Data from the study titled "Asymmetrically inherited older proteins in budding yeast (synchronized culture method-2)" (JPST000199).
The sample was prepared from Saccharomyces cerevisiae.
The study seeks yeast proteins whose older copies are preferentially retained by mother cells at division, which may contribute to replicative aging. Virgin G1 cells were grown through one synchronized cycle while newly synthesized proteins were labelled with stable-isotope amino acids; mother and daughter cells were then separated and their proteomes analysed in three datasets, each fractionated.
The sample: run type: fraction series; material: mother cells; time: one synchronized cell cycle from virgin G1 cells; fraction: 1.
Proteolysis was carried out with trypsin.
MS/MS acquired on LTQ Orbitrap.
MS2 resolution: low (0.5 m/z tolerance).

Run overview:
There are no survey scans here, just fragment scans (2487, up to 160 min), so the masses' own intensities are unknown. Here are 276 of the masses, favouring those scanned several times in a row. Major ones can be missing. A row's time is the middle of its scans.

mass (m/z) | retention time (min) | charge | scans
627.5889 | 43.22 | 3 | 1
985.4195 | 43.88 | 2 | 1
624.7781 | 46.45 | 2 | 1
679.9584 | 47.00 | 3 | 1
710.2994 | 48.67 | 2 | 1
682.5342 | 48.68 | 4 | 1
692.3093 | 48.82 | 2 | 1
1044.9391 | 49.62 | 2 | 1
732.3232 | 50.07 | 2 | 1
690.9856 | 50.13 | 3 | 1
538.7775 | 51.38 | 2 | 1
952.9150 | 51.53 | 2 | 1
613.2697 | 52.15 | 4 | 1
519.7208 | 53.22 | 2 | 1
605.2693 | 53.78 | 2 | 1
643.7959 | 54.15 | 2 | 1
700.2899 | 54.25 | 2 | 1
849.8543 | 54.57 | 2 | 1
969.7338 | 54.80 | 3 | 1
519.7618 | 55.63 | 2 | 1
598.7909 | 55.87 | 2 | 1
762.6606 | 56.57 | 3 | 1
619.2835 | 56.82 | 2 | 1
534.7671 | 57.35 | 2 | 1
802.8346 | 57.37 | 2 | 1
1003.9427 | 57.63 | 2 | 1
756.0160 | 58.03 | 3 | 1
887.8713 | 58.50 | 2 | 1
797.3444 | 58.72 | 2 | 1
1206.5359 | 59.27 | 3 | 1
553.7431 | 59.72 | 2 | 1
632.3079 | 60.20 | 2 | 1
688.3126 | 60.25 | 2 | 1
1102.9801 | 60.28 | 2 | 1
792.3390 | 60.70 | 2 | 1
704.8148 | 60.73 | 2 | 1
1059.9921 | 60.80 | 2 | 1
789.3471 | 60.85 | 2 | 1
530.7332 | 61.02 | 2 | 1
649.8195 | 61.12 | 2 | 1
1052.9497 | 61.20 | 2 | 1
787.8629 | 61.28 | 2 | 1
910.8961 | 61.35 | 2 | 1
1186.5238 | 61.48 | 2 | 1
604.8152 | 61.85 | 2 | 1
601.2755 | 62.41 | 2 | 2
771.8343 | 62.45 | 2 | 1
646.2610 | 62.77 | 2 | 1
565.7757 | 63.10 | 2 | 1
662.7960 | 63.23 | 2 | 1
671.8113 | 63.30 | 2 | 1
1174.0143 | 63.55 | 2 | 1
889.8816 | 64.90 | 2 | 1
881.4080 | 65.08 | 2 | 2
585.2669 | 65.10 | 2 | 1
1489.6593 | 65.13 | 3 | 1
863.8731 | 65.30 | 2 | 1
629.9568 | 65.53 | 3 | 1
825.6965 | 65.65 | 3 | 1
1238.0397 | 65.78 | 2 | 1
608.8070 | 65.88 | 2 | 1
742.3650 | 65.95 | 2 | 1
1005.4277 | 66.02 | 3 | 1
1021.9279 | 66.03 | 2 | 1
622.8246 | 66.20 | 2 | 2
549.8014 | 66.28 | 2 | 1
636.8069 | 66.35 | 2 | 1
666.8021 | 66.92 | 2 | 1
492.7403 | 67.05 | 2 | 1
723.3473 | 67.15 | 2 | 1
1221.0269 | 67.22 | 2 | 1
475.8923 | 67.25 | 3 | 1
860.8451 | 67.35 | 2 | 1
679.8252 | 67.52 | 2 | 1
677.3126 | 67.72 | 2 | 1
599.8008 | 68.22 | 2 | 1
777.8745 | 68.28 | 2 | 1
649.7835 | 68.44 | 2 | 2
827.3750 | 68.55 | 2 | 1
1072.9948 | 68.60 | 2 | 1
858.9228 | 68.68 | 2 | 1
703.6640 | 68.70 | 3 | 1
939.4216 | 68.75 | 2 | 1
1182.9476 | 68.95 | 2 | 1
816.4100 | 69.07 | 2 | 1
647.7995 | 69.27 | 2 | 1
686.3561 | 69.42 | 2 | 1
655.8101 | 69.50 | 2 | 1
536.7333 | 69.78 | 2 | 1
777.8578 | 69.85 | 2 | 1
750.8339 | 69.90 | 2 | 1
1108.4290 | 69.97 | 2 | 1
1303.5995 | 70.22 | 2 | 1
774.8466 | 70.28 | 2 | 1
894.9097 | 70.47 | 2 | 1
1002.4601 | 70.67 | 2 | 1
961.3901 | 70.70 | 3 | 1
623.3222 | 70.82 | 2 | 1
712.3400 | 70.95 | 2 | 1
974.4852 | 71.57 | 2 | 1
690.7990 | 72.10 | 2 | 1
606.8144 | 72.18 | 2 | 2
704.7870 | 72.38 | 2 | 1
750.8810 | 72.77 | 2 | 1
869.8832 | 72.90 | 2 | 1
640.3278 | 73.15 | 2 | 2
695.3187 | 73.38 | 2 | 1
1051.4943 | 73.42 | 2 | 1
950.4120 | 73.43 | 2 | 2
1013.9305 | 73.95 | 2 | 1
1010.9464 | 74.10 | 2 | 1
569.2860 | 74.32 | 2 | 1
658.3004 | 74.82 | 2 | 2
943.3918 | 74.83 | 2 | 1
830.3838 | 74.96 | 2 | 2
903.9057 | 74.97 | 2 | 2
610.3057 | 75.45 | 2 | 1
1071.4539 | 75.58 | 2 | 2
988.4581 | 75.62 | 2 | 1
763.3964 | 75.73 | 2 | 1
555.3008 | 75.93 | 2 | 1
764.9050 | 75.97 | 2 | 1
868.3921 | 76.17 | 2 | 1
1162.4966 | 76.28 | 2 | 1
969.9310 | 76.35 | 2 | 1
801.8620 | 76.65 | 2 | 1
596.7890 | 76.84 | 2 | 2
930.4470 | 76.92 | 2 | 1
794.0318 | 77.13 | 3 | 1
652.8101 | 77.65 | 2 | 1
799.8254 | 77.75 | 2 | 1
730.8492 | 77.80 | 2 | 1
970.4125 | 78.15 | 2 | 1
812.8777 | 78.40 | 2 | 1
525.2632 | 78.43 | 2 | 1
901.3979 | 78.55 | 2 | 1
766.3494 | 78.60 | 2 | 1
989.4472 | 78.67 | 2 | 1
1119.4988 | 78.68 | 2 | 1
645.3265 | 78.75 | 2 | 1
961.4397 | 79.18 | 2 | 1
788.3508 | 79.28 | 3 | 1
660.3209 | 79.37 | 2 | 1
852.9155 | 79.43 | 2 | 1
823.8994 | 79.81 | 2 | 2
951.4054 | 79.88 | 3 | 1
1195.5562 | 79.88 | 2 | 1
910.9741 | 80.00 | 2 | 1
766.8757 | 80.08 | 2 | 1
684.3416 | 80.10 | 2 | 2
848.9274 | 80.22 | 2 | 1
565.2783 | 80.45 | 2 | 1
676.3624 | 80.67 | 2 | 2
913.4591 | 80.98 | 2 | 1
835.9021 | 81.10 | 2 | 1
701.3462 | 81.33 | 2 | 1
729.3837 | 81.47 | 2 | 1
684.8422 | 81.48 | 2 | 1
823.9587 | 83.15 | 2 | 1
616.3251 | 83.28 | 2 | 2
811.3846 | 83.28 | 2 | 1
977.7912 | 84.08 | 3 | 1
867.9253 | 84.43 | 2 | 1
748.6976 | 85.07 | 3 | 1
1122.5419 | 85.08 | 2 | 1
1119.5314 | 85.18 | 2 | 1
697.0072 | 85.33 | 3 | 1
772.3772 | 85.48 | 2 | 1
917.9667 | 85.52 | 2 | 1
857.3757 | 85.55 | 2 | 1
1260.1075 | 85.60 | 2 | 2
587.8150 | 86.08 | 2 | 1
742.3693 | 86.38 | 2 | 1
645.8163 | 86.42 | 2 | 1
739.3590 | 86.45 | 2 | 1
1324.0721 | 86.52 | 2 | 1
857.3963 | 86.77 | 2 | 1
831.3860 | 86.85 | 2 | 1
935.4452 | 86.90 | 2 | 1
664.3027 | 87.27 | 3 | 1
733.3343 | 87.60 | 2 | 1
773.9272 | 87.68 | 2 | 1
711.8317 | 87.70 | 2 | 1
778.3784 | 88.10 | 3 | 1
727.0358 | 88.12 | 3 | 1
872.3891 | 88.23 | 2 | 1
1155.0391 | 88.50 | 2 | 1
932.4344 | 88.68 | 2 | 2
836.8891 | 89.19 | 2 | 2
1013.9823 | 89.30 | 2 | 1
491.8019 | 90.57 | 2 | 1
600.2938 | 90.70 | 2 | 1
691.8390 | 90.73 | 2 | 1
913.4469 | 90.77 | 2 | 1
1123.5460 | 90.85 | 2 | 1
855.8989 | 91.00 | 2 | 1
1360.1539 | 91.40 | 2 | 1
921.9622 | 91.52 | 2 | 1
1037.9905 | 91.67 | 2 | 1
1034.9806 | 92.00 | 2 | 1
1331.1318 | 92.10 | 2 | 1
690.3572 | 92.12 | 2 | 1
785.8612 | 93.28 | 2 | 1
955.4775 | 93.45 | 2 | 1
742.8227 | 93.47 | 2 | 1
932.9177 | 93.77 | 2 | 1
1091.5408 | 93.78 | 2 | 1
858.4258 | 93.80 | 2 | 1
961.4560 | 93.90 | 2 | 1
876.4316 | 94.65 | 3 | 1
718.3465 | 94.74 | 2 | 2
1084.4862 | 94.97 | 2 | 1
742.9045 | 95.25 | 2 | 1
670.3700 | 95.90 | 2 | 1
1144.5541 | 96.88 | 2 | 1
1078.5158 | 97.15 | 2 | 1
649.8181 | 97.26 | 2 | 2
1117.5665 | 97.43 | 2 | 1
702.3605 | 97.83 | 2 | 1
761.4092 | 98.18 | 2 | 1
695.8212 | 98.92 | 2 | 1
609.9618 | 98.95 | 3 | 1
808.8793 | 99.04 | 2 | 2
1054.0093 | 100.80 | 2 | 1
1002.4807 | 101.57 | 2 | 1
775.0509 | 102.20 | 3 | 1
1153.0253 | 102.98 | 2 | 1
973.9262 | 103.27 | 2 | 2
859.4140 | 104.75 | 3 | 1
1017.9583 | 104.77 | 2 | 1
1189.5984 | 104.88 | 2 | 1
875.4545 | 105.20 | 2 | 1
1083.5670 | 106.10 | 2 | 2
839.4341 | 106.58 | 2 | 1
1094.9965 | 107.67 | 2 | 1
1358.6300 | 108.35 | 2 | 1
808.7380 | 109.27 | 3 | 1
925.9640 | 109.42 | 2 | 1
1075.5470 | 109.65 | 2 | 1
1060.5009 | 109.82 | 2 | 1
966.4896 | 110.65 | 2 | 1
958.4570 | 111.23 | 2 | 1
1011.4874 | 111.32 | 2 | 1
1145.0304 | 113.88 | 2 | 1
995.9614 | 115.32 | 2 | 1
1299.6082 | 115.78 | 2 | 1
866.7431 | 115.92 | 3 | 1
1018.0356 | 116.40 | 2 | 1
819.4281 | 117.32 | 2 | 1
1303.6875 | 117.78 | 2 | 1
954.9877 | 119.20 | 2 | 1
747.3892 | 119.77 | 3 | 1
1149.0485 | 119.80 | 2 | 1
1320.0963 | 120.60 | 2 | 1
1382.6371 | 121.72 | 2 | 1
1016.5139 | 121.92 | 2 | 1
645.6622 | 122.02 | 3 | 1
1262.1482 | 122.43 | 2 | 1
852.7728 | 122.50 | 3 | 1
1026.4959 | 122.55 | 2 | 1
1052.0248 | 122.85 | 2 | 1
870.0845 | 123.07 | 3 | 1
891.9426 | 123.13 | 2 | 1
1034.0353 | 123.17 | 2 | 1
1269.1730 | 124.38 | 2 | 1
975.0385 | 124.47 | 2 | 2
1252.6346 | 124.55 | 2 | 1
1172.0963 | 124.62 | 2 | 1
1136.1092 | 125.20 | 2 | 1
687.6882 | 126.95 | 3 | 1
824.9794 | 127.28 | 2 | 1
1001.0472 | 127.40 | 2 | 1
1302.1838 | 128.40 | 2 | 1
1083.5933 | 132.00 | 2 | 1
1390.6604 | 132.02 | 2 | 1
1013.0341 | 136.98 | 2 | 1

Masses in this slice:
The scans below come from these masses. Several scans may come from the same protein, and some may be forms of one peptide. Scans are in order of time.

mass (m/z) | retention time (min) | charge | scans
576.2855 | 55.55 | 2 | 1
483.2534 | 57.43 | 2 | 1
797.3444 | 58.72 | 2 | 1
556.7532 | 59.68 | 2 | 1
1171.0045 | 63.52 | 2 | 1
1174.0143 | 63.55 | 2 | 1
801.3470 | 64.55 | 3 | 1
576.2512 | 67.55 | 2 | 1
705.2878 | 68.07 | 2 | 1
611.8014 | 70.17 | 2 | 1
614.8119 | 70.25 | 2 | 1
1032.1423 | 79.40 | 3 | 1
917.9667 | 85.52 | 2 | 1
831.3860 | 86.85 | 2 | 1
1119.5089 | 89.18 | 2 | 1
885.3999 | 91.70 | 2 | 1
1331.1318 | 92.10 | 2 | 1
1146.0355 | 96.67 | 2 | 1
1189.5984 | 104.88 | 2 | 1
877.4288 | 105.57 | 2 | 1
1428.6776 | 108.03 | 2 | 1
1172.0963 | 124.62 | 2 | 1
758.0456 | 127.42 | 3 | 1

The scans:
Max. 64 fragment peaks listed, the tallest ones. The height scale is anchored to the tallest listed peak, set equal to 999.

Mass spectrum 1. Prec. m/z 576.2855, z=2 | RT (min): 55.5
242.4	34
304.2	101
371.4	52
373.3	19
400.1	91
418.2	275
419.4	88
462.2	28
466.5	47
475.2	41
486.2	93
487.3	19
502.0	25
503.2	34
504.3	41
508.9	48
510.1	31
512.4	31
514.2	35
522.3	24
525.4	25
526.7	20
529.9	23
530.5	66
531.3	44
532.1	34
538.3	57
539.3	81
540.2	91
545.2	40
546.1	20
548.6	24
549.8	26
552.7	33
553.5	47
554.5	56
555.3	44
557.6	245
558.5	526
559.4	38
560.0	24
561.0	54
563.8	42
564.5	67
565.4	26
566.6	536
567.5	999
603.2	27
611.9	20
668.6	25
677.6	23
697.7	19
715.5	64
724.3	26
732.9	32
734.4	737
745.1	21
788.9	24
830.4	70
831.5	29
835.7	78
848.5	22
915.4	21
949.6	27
ID: not identified

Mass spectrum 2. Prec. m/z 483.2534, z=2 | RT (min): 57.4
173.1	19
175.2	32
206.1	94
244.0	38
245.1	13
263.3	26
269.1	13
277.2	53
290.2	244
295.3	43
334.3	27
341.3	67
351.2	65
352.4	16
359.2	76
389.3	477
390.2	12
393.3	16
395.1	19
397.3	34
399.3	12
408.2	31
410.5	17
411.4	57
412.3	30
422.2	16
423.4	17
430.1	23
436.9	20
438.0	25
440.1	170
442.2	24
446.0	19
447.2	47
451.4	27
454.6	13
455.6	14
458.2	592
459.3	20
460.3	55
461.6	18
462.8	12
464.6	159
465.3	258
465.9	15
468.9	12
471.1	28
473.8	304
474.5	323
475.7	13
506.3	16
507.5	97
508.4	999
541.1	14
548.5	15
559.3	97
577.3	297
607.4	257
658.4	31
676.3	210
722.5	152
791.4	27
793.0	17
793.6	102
ID: GDADVLVDR[+6.0201] 0.99
From: Signal recognition particle subunit SRP72 (SRP72, P38688)
Assignments: b3 (244.0); b4-H2O (341.3); b4 (359.2); y7(2+) (397.3); b5-H2O (440.1); b5 (458.2); b5+i (459.3); precursor-H2O(2+) (474.5); y4 (508.4); y5 (607.4); y6 (722.5); y7 (793.6)

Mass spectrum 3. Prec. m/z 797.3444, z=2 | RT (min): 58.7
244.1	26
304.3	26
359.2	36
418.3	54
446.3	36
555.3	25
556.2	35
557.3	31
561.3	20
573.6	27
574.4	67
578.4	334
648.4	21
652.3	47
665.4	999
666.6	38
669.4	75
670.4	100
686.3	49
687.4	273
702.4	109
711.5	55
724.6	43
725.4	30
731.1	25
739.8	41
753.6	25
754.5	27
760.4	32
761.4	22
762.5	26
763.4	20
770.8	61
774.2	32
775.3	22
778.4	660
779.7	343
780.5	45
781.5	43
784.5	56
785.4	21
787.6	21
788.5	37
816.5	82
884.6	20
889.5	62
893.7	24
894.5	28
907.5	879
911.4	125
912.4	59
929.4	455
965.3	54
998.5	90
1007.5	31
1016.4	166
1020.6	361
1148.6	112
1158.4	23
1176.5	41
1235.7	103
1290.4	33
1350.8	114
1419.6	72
ID: DQDSQIELSC[+57.0215]NER 0.99
From: Signal recognition particle subunit SRP72 (SRP72, P38688)
Assignments: b2 (244.1); y2 (304.3); b3 (359.2); b4 (446.3); b5-H2O (556.2); y4-NH3 (561.3); b5 (574.4); y4 (578.4); y5-NH3 (648.4); y5 (665.4); y5+i (666.6); b6-H2O (669.4); b6-NH3 (670.4); b6 (687.4); y6-H2O (760.4); y6 (778.4); b7 (816.5); y7-H2O (889.5); y7 (907.5); b8-H2O (911.4); b8-H2O+i (912.4); b8 (929.4); b9-H2O (998.5); b9 (1016.4); y8 (1020.6); y9 (1148.6); b10 (1176.5); y10 (1235.7); y11 (1350.8); b12 (1419.6)

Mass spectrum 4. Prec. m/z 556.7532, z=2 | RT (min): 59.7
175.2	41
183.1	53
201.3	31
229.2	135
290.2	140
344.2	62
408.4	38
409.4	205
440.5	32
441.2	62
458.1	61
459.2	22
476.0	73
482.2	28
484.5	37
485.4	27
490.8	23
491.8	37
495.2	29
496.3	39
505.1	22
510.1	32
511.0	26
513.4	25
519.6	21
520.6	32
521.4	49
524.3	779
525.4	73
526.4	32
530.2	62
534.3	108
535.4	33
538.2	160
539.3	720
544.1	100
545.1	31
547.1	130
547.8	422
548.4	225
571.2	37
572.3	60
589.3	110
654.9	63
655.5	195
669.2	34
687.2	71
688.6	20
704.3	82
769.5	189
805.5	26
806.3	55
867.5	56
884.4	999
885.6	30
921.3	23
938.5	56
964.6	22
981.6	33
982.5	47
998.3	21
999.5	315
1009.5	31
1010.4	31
ID: IDDNMDLDR[+6.0201] 0.99
From: Translation initiation factor eIF2B subunit epsilon (GCD6, P32501)
Assignments: a2 (201.3); b2 (229.2); b3 (344.2); y3 (409.4); b4-NH3 (441.2); y4 (524.3); y4+i (525.4); precursor-H2O(2+) (547.8); b5-NH3 (572.3); b5 (589.3); y5 (655.5); b6-NH3 (687.2); b6 (704.3); y6 (769.5); y7-NH3 (867.5); y7 (884.4); y7+i (885.6); y8 (999.5)

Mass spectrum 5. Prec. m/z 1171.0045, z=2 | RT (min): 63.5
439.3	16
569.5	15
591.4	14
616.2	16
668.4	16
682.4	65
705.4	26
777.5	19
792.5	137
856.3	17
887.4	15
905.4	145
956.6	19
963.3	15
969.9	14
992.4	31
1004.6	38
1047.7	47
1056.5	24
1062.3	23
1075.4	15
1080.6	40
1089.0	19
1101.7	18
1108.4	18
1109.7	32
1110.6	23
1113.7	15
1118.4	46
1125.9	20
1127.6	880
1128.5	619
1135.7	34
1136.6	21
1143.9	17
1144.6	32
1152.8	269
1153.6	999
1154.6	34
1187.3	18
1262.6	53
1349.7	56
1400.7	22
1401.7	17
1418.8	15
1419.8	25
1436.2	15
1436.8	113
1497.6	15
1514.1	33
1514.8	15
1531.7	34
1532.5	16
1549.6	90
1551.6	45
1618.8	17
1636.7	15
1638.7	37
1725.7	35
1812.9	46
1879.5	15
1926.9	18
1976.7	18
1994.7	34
ID: DNGQNSSSDSSGSNVLSNEDSIK 0.99
From: Actin cytoskeleton-regulatory complex protein END3 (END3, P39013)
Assignments: y6 (705.4); y7 (792.5); y8 or b9 (905.4); b10 (992.4); y9 (1004.6); y21(2+) (1056.5); b11-NH3 (1062.3); y12 (1262.6); y13 (1349.7); y14-NH3 (1419.8); y14 (1436.8); b16-H2O (1531.7); b16 (1549.6); y15 (1551.6); b17 (1636.7); y16 (1638.7); y17 (1725.7); y18 (1812.9); b20 (1994.7)

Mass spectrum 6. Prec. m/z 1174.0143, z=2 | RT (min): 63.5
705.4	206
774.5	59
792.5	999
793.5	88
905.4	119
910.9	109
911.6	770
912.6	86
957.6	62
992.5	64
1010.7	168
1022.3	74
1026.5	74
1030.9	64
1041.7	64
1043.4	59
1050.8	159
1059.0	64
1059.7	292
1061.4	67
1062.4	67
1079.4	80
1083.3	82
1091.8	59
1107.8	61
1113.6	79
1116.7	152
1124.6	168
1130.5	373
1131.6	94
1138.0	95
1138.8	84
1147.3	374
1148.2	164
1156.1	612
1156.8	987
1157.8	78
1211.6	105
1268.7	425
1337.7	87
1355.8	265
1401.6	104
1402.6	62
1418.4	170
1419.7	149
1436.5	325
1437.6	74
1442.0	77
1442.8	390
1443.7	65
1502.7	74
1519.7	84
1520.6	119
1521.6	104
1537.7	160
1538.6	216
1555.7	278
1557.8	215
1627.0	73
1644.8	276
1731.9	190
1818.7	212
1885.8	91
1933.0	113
Against scan 5, the neutral mass is about 6.02 Da heavier. Shifted by that mass: scan 5's y9 to 1010.7, y12 to 1268.7, y13 to 1355.8, y14 to 1442.8, y15 to 1557.8.
ID: DNGQNSSSDSSGSNVLSNEDSIK[+6.0201] 0.99
From: Actin cytoskeleton-regulatory complex protein END3 (END3, P39013)
Assignments: b9 (905.4); y8 (911.6); y8+i (912.6); y9 (1010.7); y20(2+) (1030.9); y21-H2O(2+) (1050.8); y21(2+) (1059.7); b11-H2O (1061.4); b11 (1079.4); y22(2+) (1116.7); y10 (1124.6); y11 (1211.6); y12 (1268.7); y13-H2O (1337.7); y13 (1355.8); b15 (1436.5); b15+i (1437.6); y14 (1442.8); y14+i (1443.7); y15 (1557.8); y16-H2O (1627.0); y16 (1644.8); y17 (1731.9); y19 (1933.0)

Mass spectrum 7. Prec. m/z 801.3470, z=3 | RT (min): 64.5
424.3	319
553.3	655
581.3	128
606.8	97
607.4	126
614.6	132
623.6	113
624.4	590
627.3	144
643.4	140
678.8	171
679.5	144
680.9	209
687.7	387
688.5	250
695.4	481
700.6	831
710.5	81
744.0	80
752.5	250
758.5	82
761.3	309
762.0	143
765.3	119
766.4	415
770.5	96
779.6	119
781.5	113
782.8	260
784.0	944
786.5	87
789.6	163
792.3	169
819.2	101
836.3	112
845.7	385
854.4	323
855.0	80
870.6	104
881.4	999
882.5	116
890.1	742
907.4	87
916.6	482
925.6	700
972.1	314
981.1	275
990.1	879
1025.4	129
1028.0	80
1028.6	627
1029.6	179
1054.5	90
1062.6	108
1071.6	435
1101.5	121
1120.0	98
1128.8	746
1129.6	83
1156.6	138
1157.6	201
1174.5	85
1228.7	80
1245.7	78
ID: EAEEVDKNSGDAEFDAAAEYNK 0.99
From: Monothiol glutaredoxin-7 (GRX7, P38068)
Assignments: y3 (424.3); y4 (553.3); y5-NH3 (607.4); b12(2+) (623.6); y5 (624.4); b13-H2O(2+) (678.8); b13(2+) (687.7); y6 (695.4); b14-H2O(2+) or y21-H2O(3+) (752.5); b14(2+) (761.3); y7 (766.4); b15(2+) (819.2); b16(2+) (854.4); y8 (881.4); y8+i (882.5); b17(2+) (890.1); b18-H2O(2+) (916.6); b18(2+) (925.6); b19-H2O(2+) (981.1); b19(2+) (990.1); y9 (1028.6); y9+i (1029.6); b20-H2O(2+) (1062.6); b20(2+) (1071.6); y20(2+) (1101.5); b21(2+) (1128.8); y10 (1157.6); b11 (1174.5); y11 (1228.7); b12 (1245.7)

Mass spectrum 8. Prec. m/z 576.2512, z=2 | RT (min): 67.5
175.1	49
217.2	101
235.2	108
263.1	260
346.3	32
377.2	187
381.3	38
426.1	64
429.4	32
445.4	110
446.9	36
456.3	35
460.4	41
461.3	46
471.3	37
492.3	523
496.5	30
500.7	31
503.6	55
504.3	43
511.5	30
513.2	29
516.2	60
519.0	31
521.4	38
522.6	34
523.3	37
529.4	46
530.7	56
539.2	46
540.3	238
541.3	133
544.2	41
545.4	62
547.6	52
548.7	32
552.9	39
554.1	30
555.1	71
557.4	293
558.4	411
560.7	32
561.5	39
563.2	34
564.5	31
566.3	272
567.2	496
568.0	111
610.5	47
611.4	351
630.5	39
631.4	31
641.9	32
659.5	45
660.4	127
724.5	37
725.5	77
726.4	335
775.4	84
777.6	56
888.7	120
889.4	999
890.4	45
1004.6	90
ID: FDYDLDSDR[+6.0201] 0.95
From: GDP-Man:Man(3)GlcNAc(2)-PP-Dol alpha-1,2-mannosyltransferase (ALG11, P53954)
Assignments: a2 (235.2); b2 (263.1); b3 (426.1); y7(2+) (445.4); b4-H2O (523.3); precursor-H2O(2+) (567.2); y5 (611.4); y6 (726.4); y7 (889.4); y7+i (890.4); y8 (1004.6)

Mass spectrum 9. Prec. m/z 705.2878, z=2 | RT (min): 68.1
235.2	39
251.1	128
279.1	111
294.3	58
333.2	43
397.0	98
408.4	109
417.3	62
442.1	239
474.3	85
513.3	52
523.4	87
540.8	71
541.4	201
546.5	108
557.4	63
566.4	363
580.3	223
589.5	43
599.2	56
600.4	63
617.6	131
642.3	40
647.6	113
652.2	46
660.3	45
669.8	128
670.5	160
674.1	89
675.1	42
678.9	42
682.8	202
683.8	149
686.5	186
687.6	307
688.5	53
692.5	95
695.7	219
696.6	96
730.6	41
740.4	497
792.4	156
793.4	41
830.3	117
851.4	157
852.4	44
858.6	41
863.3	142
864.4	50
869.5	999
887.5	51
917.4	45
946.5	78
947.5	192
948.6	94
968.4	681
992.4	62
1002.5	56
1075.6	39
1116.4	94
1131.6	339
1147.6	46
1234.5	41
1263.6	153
ID: DYYVEC[+57.0215]GDNFK 0.99
From: Uncharacterized protein YPL245W (YPL245W, Q12179)
Assignments: a2 (251.1); b2 (279.1); y2 (294.3); y3 (408.4); b3 (442.1); a4 (513.3); y4 or b4-H2O (523.4); b4 (541.4); y9(2+) (566.4); y5 (580.3); a5 (642.3); b5-H2O (652.2); b5 (670.5); y6 (740.4); b6 (830.3); y7-H2O (851.4); y7 (869.5); b7 (887.5); y8 (968.4); b8 (1002.5); b9 (1116.4); y9 (1131.6); b10 (1263.6)

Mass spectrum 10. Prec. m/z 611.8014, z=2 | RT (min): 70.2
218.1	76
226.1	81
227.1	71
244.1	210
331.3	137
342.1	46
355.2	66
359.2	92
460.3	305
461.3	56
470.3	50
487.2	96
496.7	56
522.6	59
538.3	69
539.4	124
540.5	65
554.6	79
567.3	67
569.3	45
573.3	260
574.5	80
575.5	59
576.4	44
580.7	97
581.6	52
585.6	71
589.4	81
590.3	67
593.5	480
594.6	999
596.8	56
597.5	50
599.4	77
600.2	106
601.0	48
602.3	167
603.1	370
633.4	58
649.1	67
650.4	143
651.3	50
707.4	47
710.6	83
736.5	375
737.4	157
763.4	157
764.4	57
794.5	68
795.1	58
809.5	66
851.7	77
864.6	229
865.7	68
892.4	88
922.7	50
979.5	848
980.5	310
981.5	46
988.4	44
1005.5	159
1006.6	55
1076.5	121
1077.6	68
ID: DQDQYLEIAK 0.99
From: Cohesin subunit SCC3 (IRR1, P40541)
Assignments: y2 (218.1); b2-H2O (226.1); b2 (244.1); y3 (331.3); b3-NH3 (342.1); b3 (359.2); y4 (460.3); y4+i (461.3); b4-NH3 (470.3); b4 (487.2); y5 (573.3); y5+i (574.5); precursor-H2O(2+) (603.1); b5 (650.4); b5+i (651.3); y6 (736.5); y6+i (737.4); b6 (763.4); b6+i (764.4); y7 (864.6); y7+i (865.7); b7 (892.4); y8 (979.5); y8+i (980.5); b8-NH3 (988.4); b8 (1005.5); b8+i (1006.6); b9 (1076.5); b9+i (1077.6)

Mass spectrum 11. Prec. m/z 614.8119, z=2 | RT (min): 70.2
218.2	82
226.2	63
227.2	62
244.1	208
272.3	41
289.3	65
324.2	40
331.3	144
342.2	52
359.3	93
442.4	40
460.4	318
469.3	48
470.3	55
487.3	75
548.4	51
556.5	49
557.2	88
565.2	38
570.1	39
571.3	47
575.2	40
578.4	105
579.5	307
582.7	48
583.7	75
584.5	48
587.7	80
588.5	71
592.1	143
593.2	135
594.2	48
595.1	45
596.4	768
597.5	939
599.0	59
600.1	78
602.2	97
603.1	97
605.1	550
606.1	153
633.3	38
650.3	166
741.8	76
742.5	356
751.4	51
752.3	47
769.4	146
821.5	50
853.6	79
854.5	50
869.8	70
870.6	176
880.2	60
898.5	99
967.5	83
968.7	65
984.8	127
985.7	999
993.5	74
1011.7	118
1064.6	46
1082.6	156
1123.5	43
Compared with scan 10, the neutral mass is about 6.02 Da heavier. Recurring here: that scan's b2, b3, b4 and b5. Shifted by that mass: that scan's y5 to 579.5, y6 to 742.5, y7 to 870.6, y8 to 985.7.
ID: DQDQYLEIAK[+6.0201] 0.99
From: Cohesin subunit SCC3 (IRR1, P40541)
Assignments: b2-H2O (226.2); b2 (244.1); a3 (331.3); b3-NH3 (342.2); b3 (359.3); b4-H2O (469.3); b4-NH3 (470.3); b4 (487.3); y5 (579.5); b5-NH3 (633.3); b5 (650.3); y6 (742.5); y7-NH3 (853.6); y7-NH3+i (854.5); y7 (870.6); y8-H2O (967.5); y8-H2O+i (968.7); y8 (985.7)

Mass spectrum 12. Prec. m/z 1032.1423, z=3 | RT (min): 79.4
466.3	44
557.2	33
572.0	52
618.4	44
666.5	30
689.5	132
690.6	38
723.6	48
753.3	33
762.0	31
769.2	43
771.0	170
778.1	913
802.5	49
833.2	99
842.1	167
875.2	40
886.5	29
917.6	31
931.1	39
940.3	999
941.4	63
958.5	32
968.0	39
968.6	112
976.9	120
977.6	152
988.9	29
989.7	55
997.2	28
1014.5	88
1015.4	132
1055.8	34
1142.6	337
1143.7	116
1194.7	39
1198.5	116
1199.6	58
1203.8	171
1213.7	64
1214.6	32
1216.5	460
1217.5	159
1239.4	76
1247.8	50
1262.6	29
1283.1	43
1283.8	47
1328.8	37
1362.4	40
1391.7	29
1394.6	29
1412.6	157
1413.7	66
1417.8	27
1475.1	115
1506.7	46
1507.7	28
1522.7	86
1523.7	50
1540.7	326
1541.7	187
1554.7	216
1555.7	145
ID: ELESAAYDHAEPVQPEDAPQDIANDELK 0.99
From: 3-isopropylmalate dehydratase (LEU1, P07264)
Assignments: y5 (618.4); y6 (689.5); y6+i (690.6); b14(2+) (771.0); y14(2+) (778.1); y7 (802.5); y15(2+) (842.1); y8 (917.6); y17(2+) (940.3); b18-H2O(2+) (968.0); b18(2+) (976.9); y10 (1142.6); y10+i (1143.7); b11-H2O (1198.5); b11-H2O+i (1199.6); b22(2+) (1203.8); y11 (1213.7); y11+i (1214.6); b11 (1216.5); b11+i (1217.5); y23(2+) (1283.1); b13-H2O (1394.6); b13 (1412.6); b13+i (1413.7); b27(2+) (1475.1); b14-H2O (1522.7); b14 (1540.7); b14+i (1541.7); y14 (1554.7); y14+i (1555.7)

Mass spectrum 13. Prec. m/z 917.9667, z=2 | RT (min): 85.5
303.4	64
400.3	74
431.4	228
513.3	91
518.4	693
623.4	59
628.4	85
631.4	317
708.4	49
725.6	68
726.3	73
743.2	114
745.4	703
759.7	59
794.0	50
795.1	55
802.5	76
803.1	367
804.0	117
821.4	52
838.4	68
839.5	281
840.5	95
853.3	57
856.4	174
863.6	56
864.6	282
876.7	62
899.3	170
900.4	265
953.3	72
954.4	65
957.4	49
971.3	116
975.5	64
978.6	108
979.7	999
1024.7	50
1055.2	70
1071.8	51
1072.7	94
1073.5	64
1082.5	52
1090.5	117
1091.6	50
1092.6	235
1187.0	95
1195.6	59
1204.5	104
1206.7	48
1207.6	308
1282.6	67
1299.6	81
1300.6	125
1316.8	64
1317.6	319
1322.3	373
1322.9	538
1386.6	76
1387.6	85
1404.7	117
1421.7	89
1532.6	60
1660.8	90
ID: IDANVDDIDLNISGAQR[+6.0201] 0.90
From: Integral membrane protein SED5 (SED5, Q01590)
Assignments: b5 (513.3); b6 (628.4); b7-NH3 (726.3); b7 (743.2); y15-H2O(2+) (795.1); b8-H2O (838.4); b8-NH3 (839.5); b8-NH3+i (840.5); b8 (856.4); y8 (864.6); b9-H2O (953.3); b9 (971.3); y9 (979.7); y10 (1092.6); y11 (1207.6); y12 (1322.9); y13-NH3 (1404.7); y13 (1421.7)

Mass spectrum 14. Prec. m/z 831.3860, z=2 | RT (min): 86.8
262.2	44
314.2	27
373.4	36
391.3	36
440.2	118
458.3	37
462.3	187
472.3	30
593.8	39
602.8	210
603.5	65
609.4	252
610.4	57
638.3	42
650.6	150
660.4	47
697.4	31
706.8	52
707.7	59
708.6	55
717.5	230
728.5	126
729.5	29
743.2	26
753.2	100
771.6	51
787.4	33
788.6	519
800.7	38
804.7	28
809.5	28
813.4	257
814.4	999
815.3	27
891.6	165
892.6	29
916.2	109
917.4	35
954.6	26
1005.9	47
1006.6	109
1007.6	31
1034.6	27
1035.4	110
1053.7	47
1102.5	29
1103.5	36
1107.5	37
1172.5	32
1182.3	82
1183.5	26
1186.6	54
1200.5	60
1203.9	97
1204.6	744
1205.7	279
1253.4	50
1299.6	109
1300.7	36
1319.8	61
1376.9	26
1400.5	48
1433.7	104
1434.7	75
ID: EVGGDPTDYLFAEDK[+6.0201] 0.99
From: Exportin-1 (CRM1, P30822)
Assignments: b5-H2O (440.2); b5 (458.3); y10(2+) (602.8); b7-H2O (638.3); y11(2+) (660.4); y13(2+) (717.5); y6 (728.5); y6+i (729.5); y7 (891.6); y7+i (892.6); y8 (1006.6); y8+i (1007.6); y9 (1107.5); y10-H2O (1186.6); y10 (1204.6); y10+i (1205.7); y11 (1319.8); y13 (1433.7); y13+i (1434.7)

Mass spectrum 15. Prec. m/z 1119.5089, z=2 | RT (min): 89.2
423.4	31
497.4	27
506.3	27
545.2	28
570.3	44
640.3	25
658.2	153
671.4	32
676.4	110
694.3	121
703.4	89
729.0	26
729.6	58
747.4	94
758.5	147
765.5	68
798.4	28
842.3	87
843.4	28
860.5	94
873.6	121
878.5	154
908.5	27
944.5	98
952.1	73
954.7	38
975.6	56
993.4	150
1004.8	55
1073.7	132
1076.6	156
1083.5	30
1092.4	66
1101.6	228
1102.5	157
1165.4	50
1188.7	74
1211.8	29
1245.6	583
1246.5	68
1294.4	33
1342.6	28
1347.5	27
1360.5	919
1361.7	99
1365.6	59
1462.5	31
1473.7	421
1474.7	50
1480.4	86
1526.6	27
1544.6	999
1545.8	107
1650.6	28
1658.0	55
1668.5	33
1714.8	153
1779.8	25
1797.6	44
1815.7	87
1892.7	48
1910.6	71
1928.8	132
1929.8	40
ID: GYDSTGIAIDGDEADSTFIYK 0.99
From: Glutamine--fructose-6-phosphate aminotransferase [isomerizing] (GFA1, P14742)
Assignments: y3 (423.4); b5-H2O (506.3); y4 (570.3); y5 (671.4); b7-H2O (676.4); b7 (694.3); b8-H2O (747.4); y6 (758.5); b8 (765.5); b9-H2O (860.5); y7 (873.6); b9 (878.5); y17(2+) (908.5); y8 (944.5); y18(2+) (952.1); b10-H2O (975.6); b10 (993.4); y9 (1073.7); b12 (1165.4); y10 (1188.7); y11 (1245.6); y11+i (1246.5); b13 (1294.4); y12-H2O (1342.6); b14-H2O (1347.5); y12 (1360.5); y12+i (1361.7); b14 (1365.6); b15-H2O (1462.5); y13 (1473.7); y13+i (1474.7); y14 (1544.6); y14+i (1545.8); b17-H2O (1650.6); y16 (1714.8); b18-H2O (1797.6); b18 (1815.7); b19 (1928.8); b19+i (1929.8)

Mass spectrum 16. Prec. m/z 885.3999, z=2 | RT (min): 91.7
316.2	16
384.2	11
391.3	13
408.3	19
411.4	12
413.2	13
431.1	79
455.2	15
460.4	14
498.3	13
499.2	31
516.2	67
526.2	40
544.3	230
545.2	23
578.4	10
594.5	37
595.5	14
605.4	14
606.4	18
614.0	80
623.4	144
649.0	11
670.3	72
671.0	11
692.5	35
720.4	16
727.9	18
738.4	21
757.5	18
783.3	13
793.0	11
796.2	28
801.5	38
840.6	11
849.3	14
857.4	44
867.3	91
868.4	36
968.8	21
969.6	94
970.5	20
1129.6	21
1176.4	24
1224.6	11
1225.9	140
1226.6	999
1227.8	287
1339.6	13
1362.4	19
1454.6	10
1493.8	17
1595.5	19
ID: DAEDIPC[+57.0215]PDYWGGLR[+6.0201] 0.99
From: Pyridoxamine 5'-phosphate oxidase (PDX3, P38075)
Assignments: b4 (431.1); a5 (516.2); b5-H2O (526.2); b5 (544.3); b5+i (545.2); y5 (594.5); y5+i (595.5); y10(2+) (614.0); b6-H2O (623.4); y11(2+) (670.3); b7 (801.5); y8 (969.6); y8+i (970.5); y9 (1129.6); b10 (1176.4); y10 (1226.6); y10+i (1227.8)

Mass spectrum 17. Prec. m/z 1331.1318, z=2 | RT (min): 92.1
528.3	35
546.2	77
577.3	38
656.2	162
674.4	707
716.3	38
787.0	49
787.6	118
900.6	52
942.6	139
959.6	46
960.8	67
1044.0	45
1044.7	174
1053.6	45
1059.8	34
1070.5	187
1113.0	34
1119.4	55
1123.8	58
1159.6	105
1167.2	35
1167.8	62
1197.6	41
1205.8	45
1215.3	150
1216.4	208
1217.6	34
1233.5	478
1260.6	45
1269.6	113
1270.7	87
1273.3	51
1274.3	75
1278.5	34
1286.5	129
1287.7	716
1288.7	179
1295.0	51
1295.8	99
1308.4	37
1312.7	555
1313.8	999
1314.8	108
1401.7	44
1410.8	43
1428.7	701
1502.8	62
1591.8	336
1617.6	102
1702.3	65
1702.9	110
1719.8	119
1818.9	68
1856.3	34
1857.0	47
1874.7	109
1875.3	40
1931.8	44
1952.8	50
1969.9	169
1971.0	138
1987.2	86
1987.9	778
ID: NPDVSGC[+57.0215]LVQYPATDGSILPPDSMK 0.99
From: Glycine dehydrogenase (decarboxylating), mitochondrial (GCV2, P49095)
Assignments: y5 (577.3); y6-H2O (656.2); y6 (674.4); y7 or y15-H2O(2+) (787.6); y8 (900.6); b9 (942.6); y10 (1044.7); b10-NH3 (1053.6); b10 (1070.5); y11 (1159.6); a11 (1205.8); b11-H2O (1215.3); b11-NH3 (1216.4); b11 (1233.5); y12 (1260.6); y24(2+) (1274.3); b12-H2O (1312.7); b13 (1401.7); y14-H2O (1410.8); y14 (1428.7); b14 (1502.8); y15 (1591.8); b15 (1617.6); y16-NH3 (1702.9); y16 (1719.8); y17 (1818.9); b18-H2O (1857.0); b18 (1874.7); y18 (1931.8); b19-H2O (1969.9); b19 (1987.9)

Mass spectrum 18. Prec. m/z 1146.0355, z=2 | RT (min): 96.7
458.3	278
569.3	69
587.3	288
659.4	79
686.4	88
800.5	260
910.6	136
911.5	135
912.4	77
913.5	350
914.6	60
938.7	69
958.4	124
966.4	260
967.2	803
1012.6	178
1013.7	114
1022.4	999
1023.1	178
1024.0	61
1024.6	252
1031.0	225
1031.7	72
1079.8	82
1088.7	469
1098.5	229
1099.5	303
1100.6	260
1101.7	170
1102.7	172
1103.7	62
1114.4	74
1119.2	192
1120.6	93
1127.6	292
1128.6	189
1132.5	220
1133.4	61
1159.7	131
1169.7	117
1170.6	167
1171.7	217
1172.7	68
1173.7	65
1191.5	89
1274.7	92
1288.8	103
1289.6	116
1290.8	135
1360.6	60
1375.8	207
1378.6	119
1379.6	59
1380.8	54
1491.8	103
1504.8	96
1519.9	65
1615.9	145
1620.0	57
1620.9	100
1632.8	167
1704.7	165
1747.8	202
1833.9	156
ID: DDQGKDQETDFVLNVEPWR 0.99
From: 3-isopropylmalate dehydratase (LEU1, P07264)
Assignments: y3 (458.3); y4-H2O (569.3); y4 (587.3); b6 (659.4); y5 (686.4); y6 (800.5); y7 (913.5); y7+i (914.6); y15(2+) (938.7); y16(2+) (967.2); y8 (1012.6); y8+i (1013.7); y17(2+) (1031.0); y18(2+) (1088.7); b10-H2O (1114.4); b10 (1132.5); b10+i (1133.4); y9 (1159.7); y10 (1274.7); b12-H2O (1360.6); y11 (1375.8); b12 (1378.6); b12+i (1379.6); b13 (1491.8); y12 (1504.8); y13-NH3 (1615.9); y13 (1632.8); b15 (1704.7); y14 (1747.8); b16 (1833.9)

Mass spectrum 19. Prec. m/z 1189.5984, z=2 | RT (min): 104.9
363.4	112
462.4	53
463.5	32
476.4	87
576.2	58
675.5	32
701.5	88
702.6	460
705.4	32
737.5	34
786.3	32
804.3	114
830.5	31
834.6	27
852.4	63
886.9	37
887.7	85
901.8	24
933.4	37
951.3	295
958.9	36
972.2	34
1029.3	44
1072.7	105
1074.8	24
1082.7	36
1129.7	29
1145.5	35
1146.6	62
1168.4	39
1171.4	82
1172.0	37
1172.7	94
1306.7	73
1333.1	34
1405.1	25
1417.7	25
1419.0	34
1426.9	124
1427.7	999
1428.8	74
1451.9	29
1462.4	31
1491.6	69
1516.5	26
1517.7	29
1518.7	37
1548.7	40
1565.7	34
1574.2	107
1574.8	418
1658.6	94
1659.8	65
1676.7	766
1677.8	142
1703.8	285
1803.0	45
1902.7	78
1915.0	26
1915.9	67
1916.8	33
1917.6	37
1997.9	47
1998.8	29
ID: VDFVDVEFPEENAGQPEIPLK[+6.0201] 0.99
From: Glutamine--fructose-6-phosphate aminotransferase [isomerizing] (GFA1, P14742)
Assignments: y3 (363.4); y4 (476.4); b5 (576.2); b6 (675.5); y6 (702.6); b7-H2O (786.3); b7 (804.3); y7 (830.5); y15(2+) (852.4); y8 (887.7); b8-H2O (933.4); b8 (951.3); y10 (1072.7); y19(2+) (1082.7); b11 (1306.7); y13 (1427.7); y13+i (1428.8); b13 (1491.6); b14 (1548.7); y14 (1574.8); b15-H2O (1658.6); b15 (1676.7); b15+i (1677.8); y15 (1703.8); y16 (1803.0); b17 (1902.7); b18-H2O (1997.9)

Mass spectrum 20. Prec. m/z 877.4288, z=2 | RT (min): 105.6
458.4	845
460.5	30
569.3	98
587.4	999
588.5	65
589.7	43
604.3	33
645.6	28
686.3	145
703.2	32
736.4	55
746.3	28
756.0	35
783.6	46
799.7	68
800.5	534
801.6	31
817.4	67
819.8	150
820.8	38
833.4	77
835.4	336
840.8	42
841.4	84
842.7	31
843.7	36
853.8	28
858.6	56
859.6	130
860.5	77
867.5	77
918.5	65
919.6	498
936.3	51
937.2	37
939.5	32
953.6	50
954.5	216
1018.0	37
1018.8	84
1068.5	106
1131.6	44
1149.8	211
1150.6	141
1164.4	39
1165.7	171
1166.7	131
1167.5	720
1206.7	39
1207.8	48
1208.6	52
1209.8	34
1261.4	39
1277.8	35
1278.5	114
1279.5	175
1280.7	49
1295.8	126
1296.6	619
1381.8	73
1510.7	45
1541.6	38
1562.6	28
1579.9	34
ID: DQETDFVLNVEPWR[+6.0201] 0.45; something unlisted 0.55
From: 3-isopropylmalate dehydratase (LEU1, P07264), if the peptide is right
Assignments: y7(2+) (460.5); b6 (736.4); y12(2+) (756.0); b7-H2O (817.4); y13(2+) (819.8); b7 (835.4); y7 (919.6); y8 (1018.8); y9 (1165.7); y9+i (1166.7); y11 (1381.8)

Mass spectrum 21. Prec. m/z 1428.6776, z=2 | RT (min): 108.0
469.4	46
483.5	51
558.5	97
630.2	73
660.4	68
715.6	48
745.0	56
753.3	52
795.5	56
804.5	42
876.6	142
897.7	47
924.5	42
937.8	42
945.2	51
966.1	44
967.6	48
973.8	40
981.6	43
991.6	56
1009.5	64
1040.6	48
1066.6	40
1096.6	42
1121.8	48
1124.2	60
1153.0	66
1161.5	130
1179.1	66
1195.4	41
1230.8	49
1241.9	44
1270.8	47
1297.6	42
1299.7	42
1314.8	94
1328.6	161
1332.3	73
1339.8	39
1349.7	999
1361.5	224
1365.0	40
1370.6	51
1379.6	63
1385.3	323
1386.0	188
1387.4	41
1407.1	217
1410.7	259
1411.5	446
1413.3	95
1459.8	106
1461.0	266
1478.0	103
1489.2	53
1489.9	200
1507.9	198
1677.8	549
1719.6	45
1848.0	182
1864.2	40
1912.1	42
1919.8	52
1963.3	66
ID: DLC[+57.0215]SITGFDGISLQPNSGAQGEYTGLR 0.90
From: Glycine dehydrogenase (decarboxylating), mitochondrial (GCV2, P49095)
Assignments: y7 (795.5); b8-H2O (876.6); y18(2+) (924.5); a9 (981.6); b9-H2O (991.6); b9 (1009.5); b10 (1066.6); b11-H2O (1161.5); y25(2+) (1314.8); y13 (1349.7); b13 (1379.6); y14-H2O (1459.8); y14 (1478.0); b14-H2O (1489.9); b14 (1507.9); y16 (1677.8); y18 (1848.0)

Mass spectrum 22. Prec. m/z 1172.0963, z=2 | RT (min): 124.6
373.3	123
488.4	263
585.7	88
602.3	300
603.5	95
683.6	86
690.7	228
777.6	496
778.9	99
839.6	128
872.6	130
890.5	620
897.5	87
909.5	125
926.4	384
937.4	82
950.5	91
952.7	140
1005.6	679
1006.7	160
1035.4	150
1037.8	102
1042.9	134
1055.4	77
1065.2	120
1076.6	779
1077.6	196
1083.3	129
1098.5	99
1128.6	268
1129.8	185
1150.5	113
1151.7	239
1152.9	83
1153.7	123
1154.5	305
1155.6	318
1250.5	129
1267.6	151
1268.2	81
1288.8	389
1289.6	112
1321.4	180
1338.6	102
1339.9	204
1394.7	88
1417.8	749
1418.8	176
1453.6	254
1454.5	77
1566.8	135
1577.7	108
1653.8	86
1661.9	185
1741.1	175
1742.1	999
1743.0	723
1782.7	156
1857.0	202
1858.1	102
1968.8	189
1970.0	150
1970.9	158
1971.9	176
ID: C[+57.0215]LVNDPNIEIVADLSSDILSR 0.99
From: Phosphoserine aminotransferase (SER1, P33330)
Assignments: b3 (373.3); y4 (488.4); b5 (602.3); y7 (777.6); y8 (890.5); b8-NH3 (909.5); b8 (926.4); y9 (1005.6); y9+i (1006.7); b9 (1055.4); y10 (1076.6); y10+i (1077.6); y20-H2O(2+) (1083.3); b10-NH3 (1151.7); b11 (1267.6); y12 (1288.8); y12+i (1289.6); b12 (1338.6); y13 (1417.8); y13+i (1418.8); b13 (1453.6); b13+i (1454.5); b14 (1566.8); b15 (1653.8); y16 (1742.1); y16+i (1743.0); y17 (1857.0); y17+i (1858.1)

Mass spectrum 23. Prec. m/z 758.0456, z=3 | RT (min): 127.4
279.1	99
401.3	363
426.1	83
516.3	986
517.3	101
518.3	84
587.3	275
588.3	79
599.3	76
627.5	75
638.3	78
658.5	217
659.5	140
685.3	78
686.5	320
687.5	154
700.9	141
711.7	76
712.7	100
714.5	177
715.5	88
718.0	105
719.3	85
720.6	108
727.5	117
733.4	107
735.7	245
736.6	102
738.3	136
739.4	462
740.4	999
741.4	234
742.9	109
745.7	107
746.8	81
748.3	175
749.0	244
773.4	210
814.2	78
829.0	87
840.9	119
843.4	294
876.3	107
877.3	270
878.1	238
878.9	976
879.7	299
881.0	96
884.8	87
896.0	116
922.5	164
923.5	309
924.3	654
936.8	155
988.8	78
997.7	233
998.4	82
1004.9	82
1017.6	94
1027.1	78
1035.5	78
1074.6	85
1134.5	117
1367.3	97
ID: DYFPEVNGIVFLVDAADPER[+6.0201] 0.25; something unlisted 0.75
From: Small COPII coat GTPase SAR1 (SAR1, P20606), if the peptide is right
Assignments: b2 (279.1); b3 (426.1); b6-H2O (733.4); b15(2+) (840.9); b8 (922.5); y17(2+) (924.3); y18-H2O(2+) (988.8); y18(2+) (997.7); b9-H2O (1017.6); b9 (1035.5); b10 (1134.5)

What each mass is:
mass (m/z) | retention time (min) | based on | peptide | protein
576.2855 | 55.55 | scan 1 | not assigned | -
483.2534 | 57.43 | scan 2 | GDADVLVDR[+6.0201] | SRP72
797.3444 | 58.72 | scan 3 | DQDSQIELSC[+57.0215]NER | SRP72
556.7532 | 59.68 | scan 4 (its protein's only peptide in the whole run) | IDDNMDLDR[+6.0201] | GCD6 (rests on one peptide)
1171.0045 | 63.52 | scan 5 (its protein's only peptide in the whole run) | DNGQNSSSDSSGSNVLSNEDSIK | END3 (rests on one peptide)
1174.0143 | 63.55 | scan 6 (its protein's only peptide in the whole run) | DNGQNSSSDSSGSNVLSNEDSIK[+6.0201] | END3 (rests on one peptide)
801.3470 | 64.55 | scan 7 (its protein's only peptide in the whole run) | EAEEVDKNSGDAEFDAAAEYNK | GRX7 (rests on one peptide)
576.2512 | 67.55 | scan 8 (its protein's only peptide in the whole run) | FDYDLDSDR[+6.0201] | ALG11 (rests on one peptide)
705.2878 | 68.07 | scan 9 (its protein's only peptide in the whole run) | DYYVEC[+57.0215]GDNFK | YPL245W (rests on one peptide)
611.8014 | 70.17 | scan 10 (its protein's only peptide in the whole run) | DQDQYLEIAK | IRR1 (rests on one peptide)
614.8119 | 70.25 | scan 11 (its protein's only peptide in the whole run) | DQDQYLEIAK[+6.0201] | IRR1 (rests on one peptide)
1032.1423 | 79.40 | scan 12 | ELESAAYDHAEPVQPEDAPQDIANDELK | LEU1
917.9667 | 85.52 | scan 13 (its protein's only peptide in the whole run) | IDANVDDIDLNISGAQR[+6.0201] | SED5 (rests on one peptide)
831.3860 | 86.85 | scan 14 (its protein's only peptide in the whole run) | EVGGDPTDYLFAEDK[+6.0201] | CRM1 (rests on one peptide)
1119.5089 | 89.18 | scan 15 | GYDSTGIAIDGDEADSTFIYK | GFA1
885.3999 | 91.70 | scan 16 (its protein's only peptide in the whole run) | DAEDIPC[+57.0215]PDYWGGLR[+6.0201] | PDX3 (rests on one peptide)
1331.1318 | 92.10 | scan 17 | NPDVSGC[+57.0215]LVQYPATDGSILPPDSMK | GCV2
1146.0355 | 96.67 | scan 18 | DDQGKDQETDFVLNVEPWR | LEU1
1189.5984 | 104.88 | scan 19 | VDFVDVEFPEENAGQPEIPLK[+6.0201] | GFA1
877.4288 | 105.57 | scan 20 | DQETDFVLNVEPWR[+6.0201] (only a guess) | LEU1, if the peptide is right
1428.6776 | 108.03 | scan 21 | DLC[+57.0215]SITGFDGISLQPNSGAQGEYTGLR | GCV2
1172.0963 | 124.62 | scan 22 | C[+57.0215]LVNDPNIEIVADLSSDILSR | SER1
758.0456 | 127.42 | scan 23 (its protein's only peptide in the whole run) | DYFPEVNGIVFLVDAADPER[+6.0201] (only a guess) | SAR1, if the peptide is right (rests on one peptide)

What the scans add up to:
- Scans 2 and 3: 2 peptides of Signal recognition particle subunit SRP72 (SRP72, P38688). These scans cover residues 152-164 and 494-502 of its 640 residues.
- Scans 12 and 18: 2 peptides of 3-isopropylmalate dehydratase (LEU1, P07264). These scans cover residues 500-527 and 595-613 of its 779 residues. Scan 20 may belong here too.
- Scans 15 and 19: 2 peptides of Glutamine--fructose-6-phosphate aminotransferase [isomerizing] (GFA1, P14742). These scans cover residues 34-54 and 213-233 of its 717 residues.
- Scans 17 and 21: 2 peptides of Glycine dehydrogenase (decarboxylating), mitochondrial (GCV2, P49095). These scans cover residues 271-295 and 620-646 of its 1034 residues.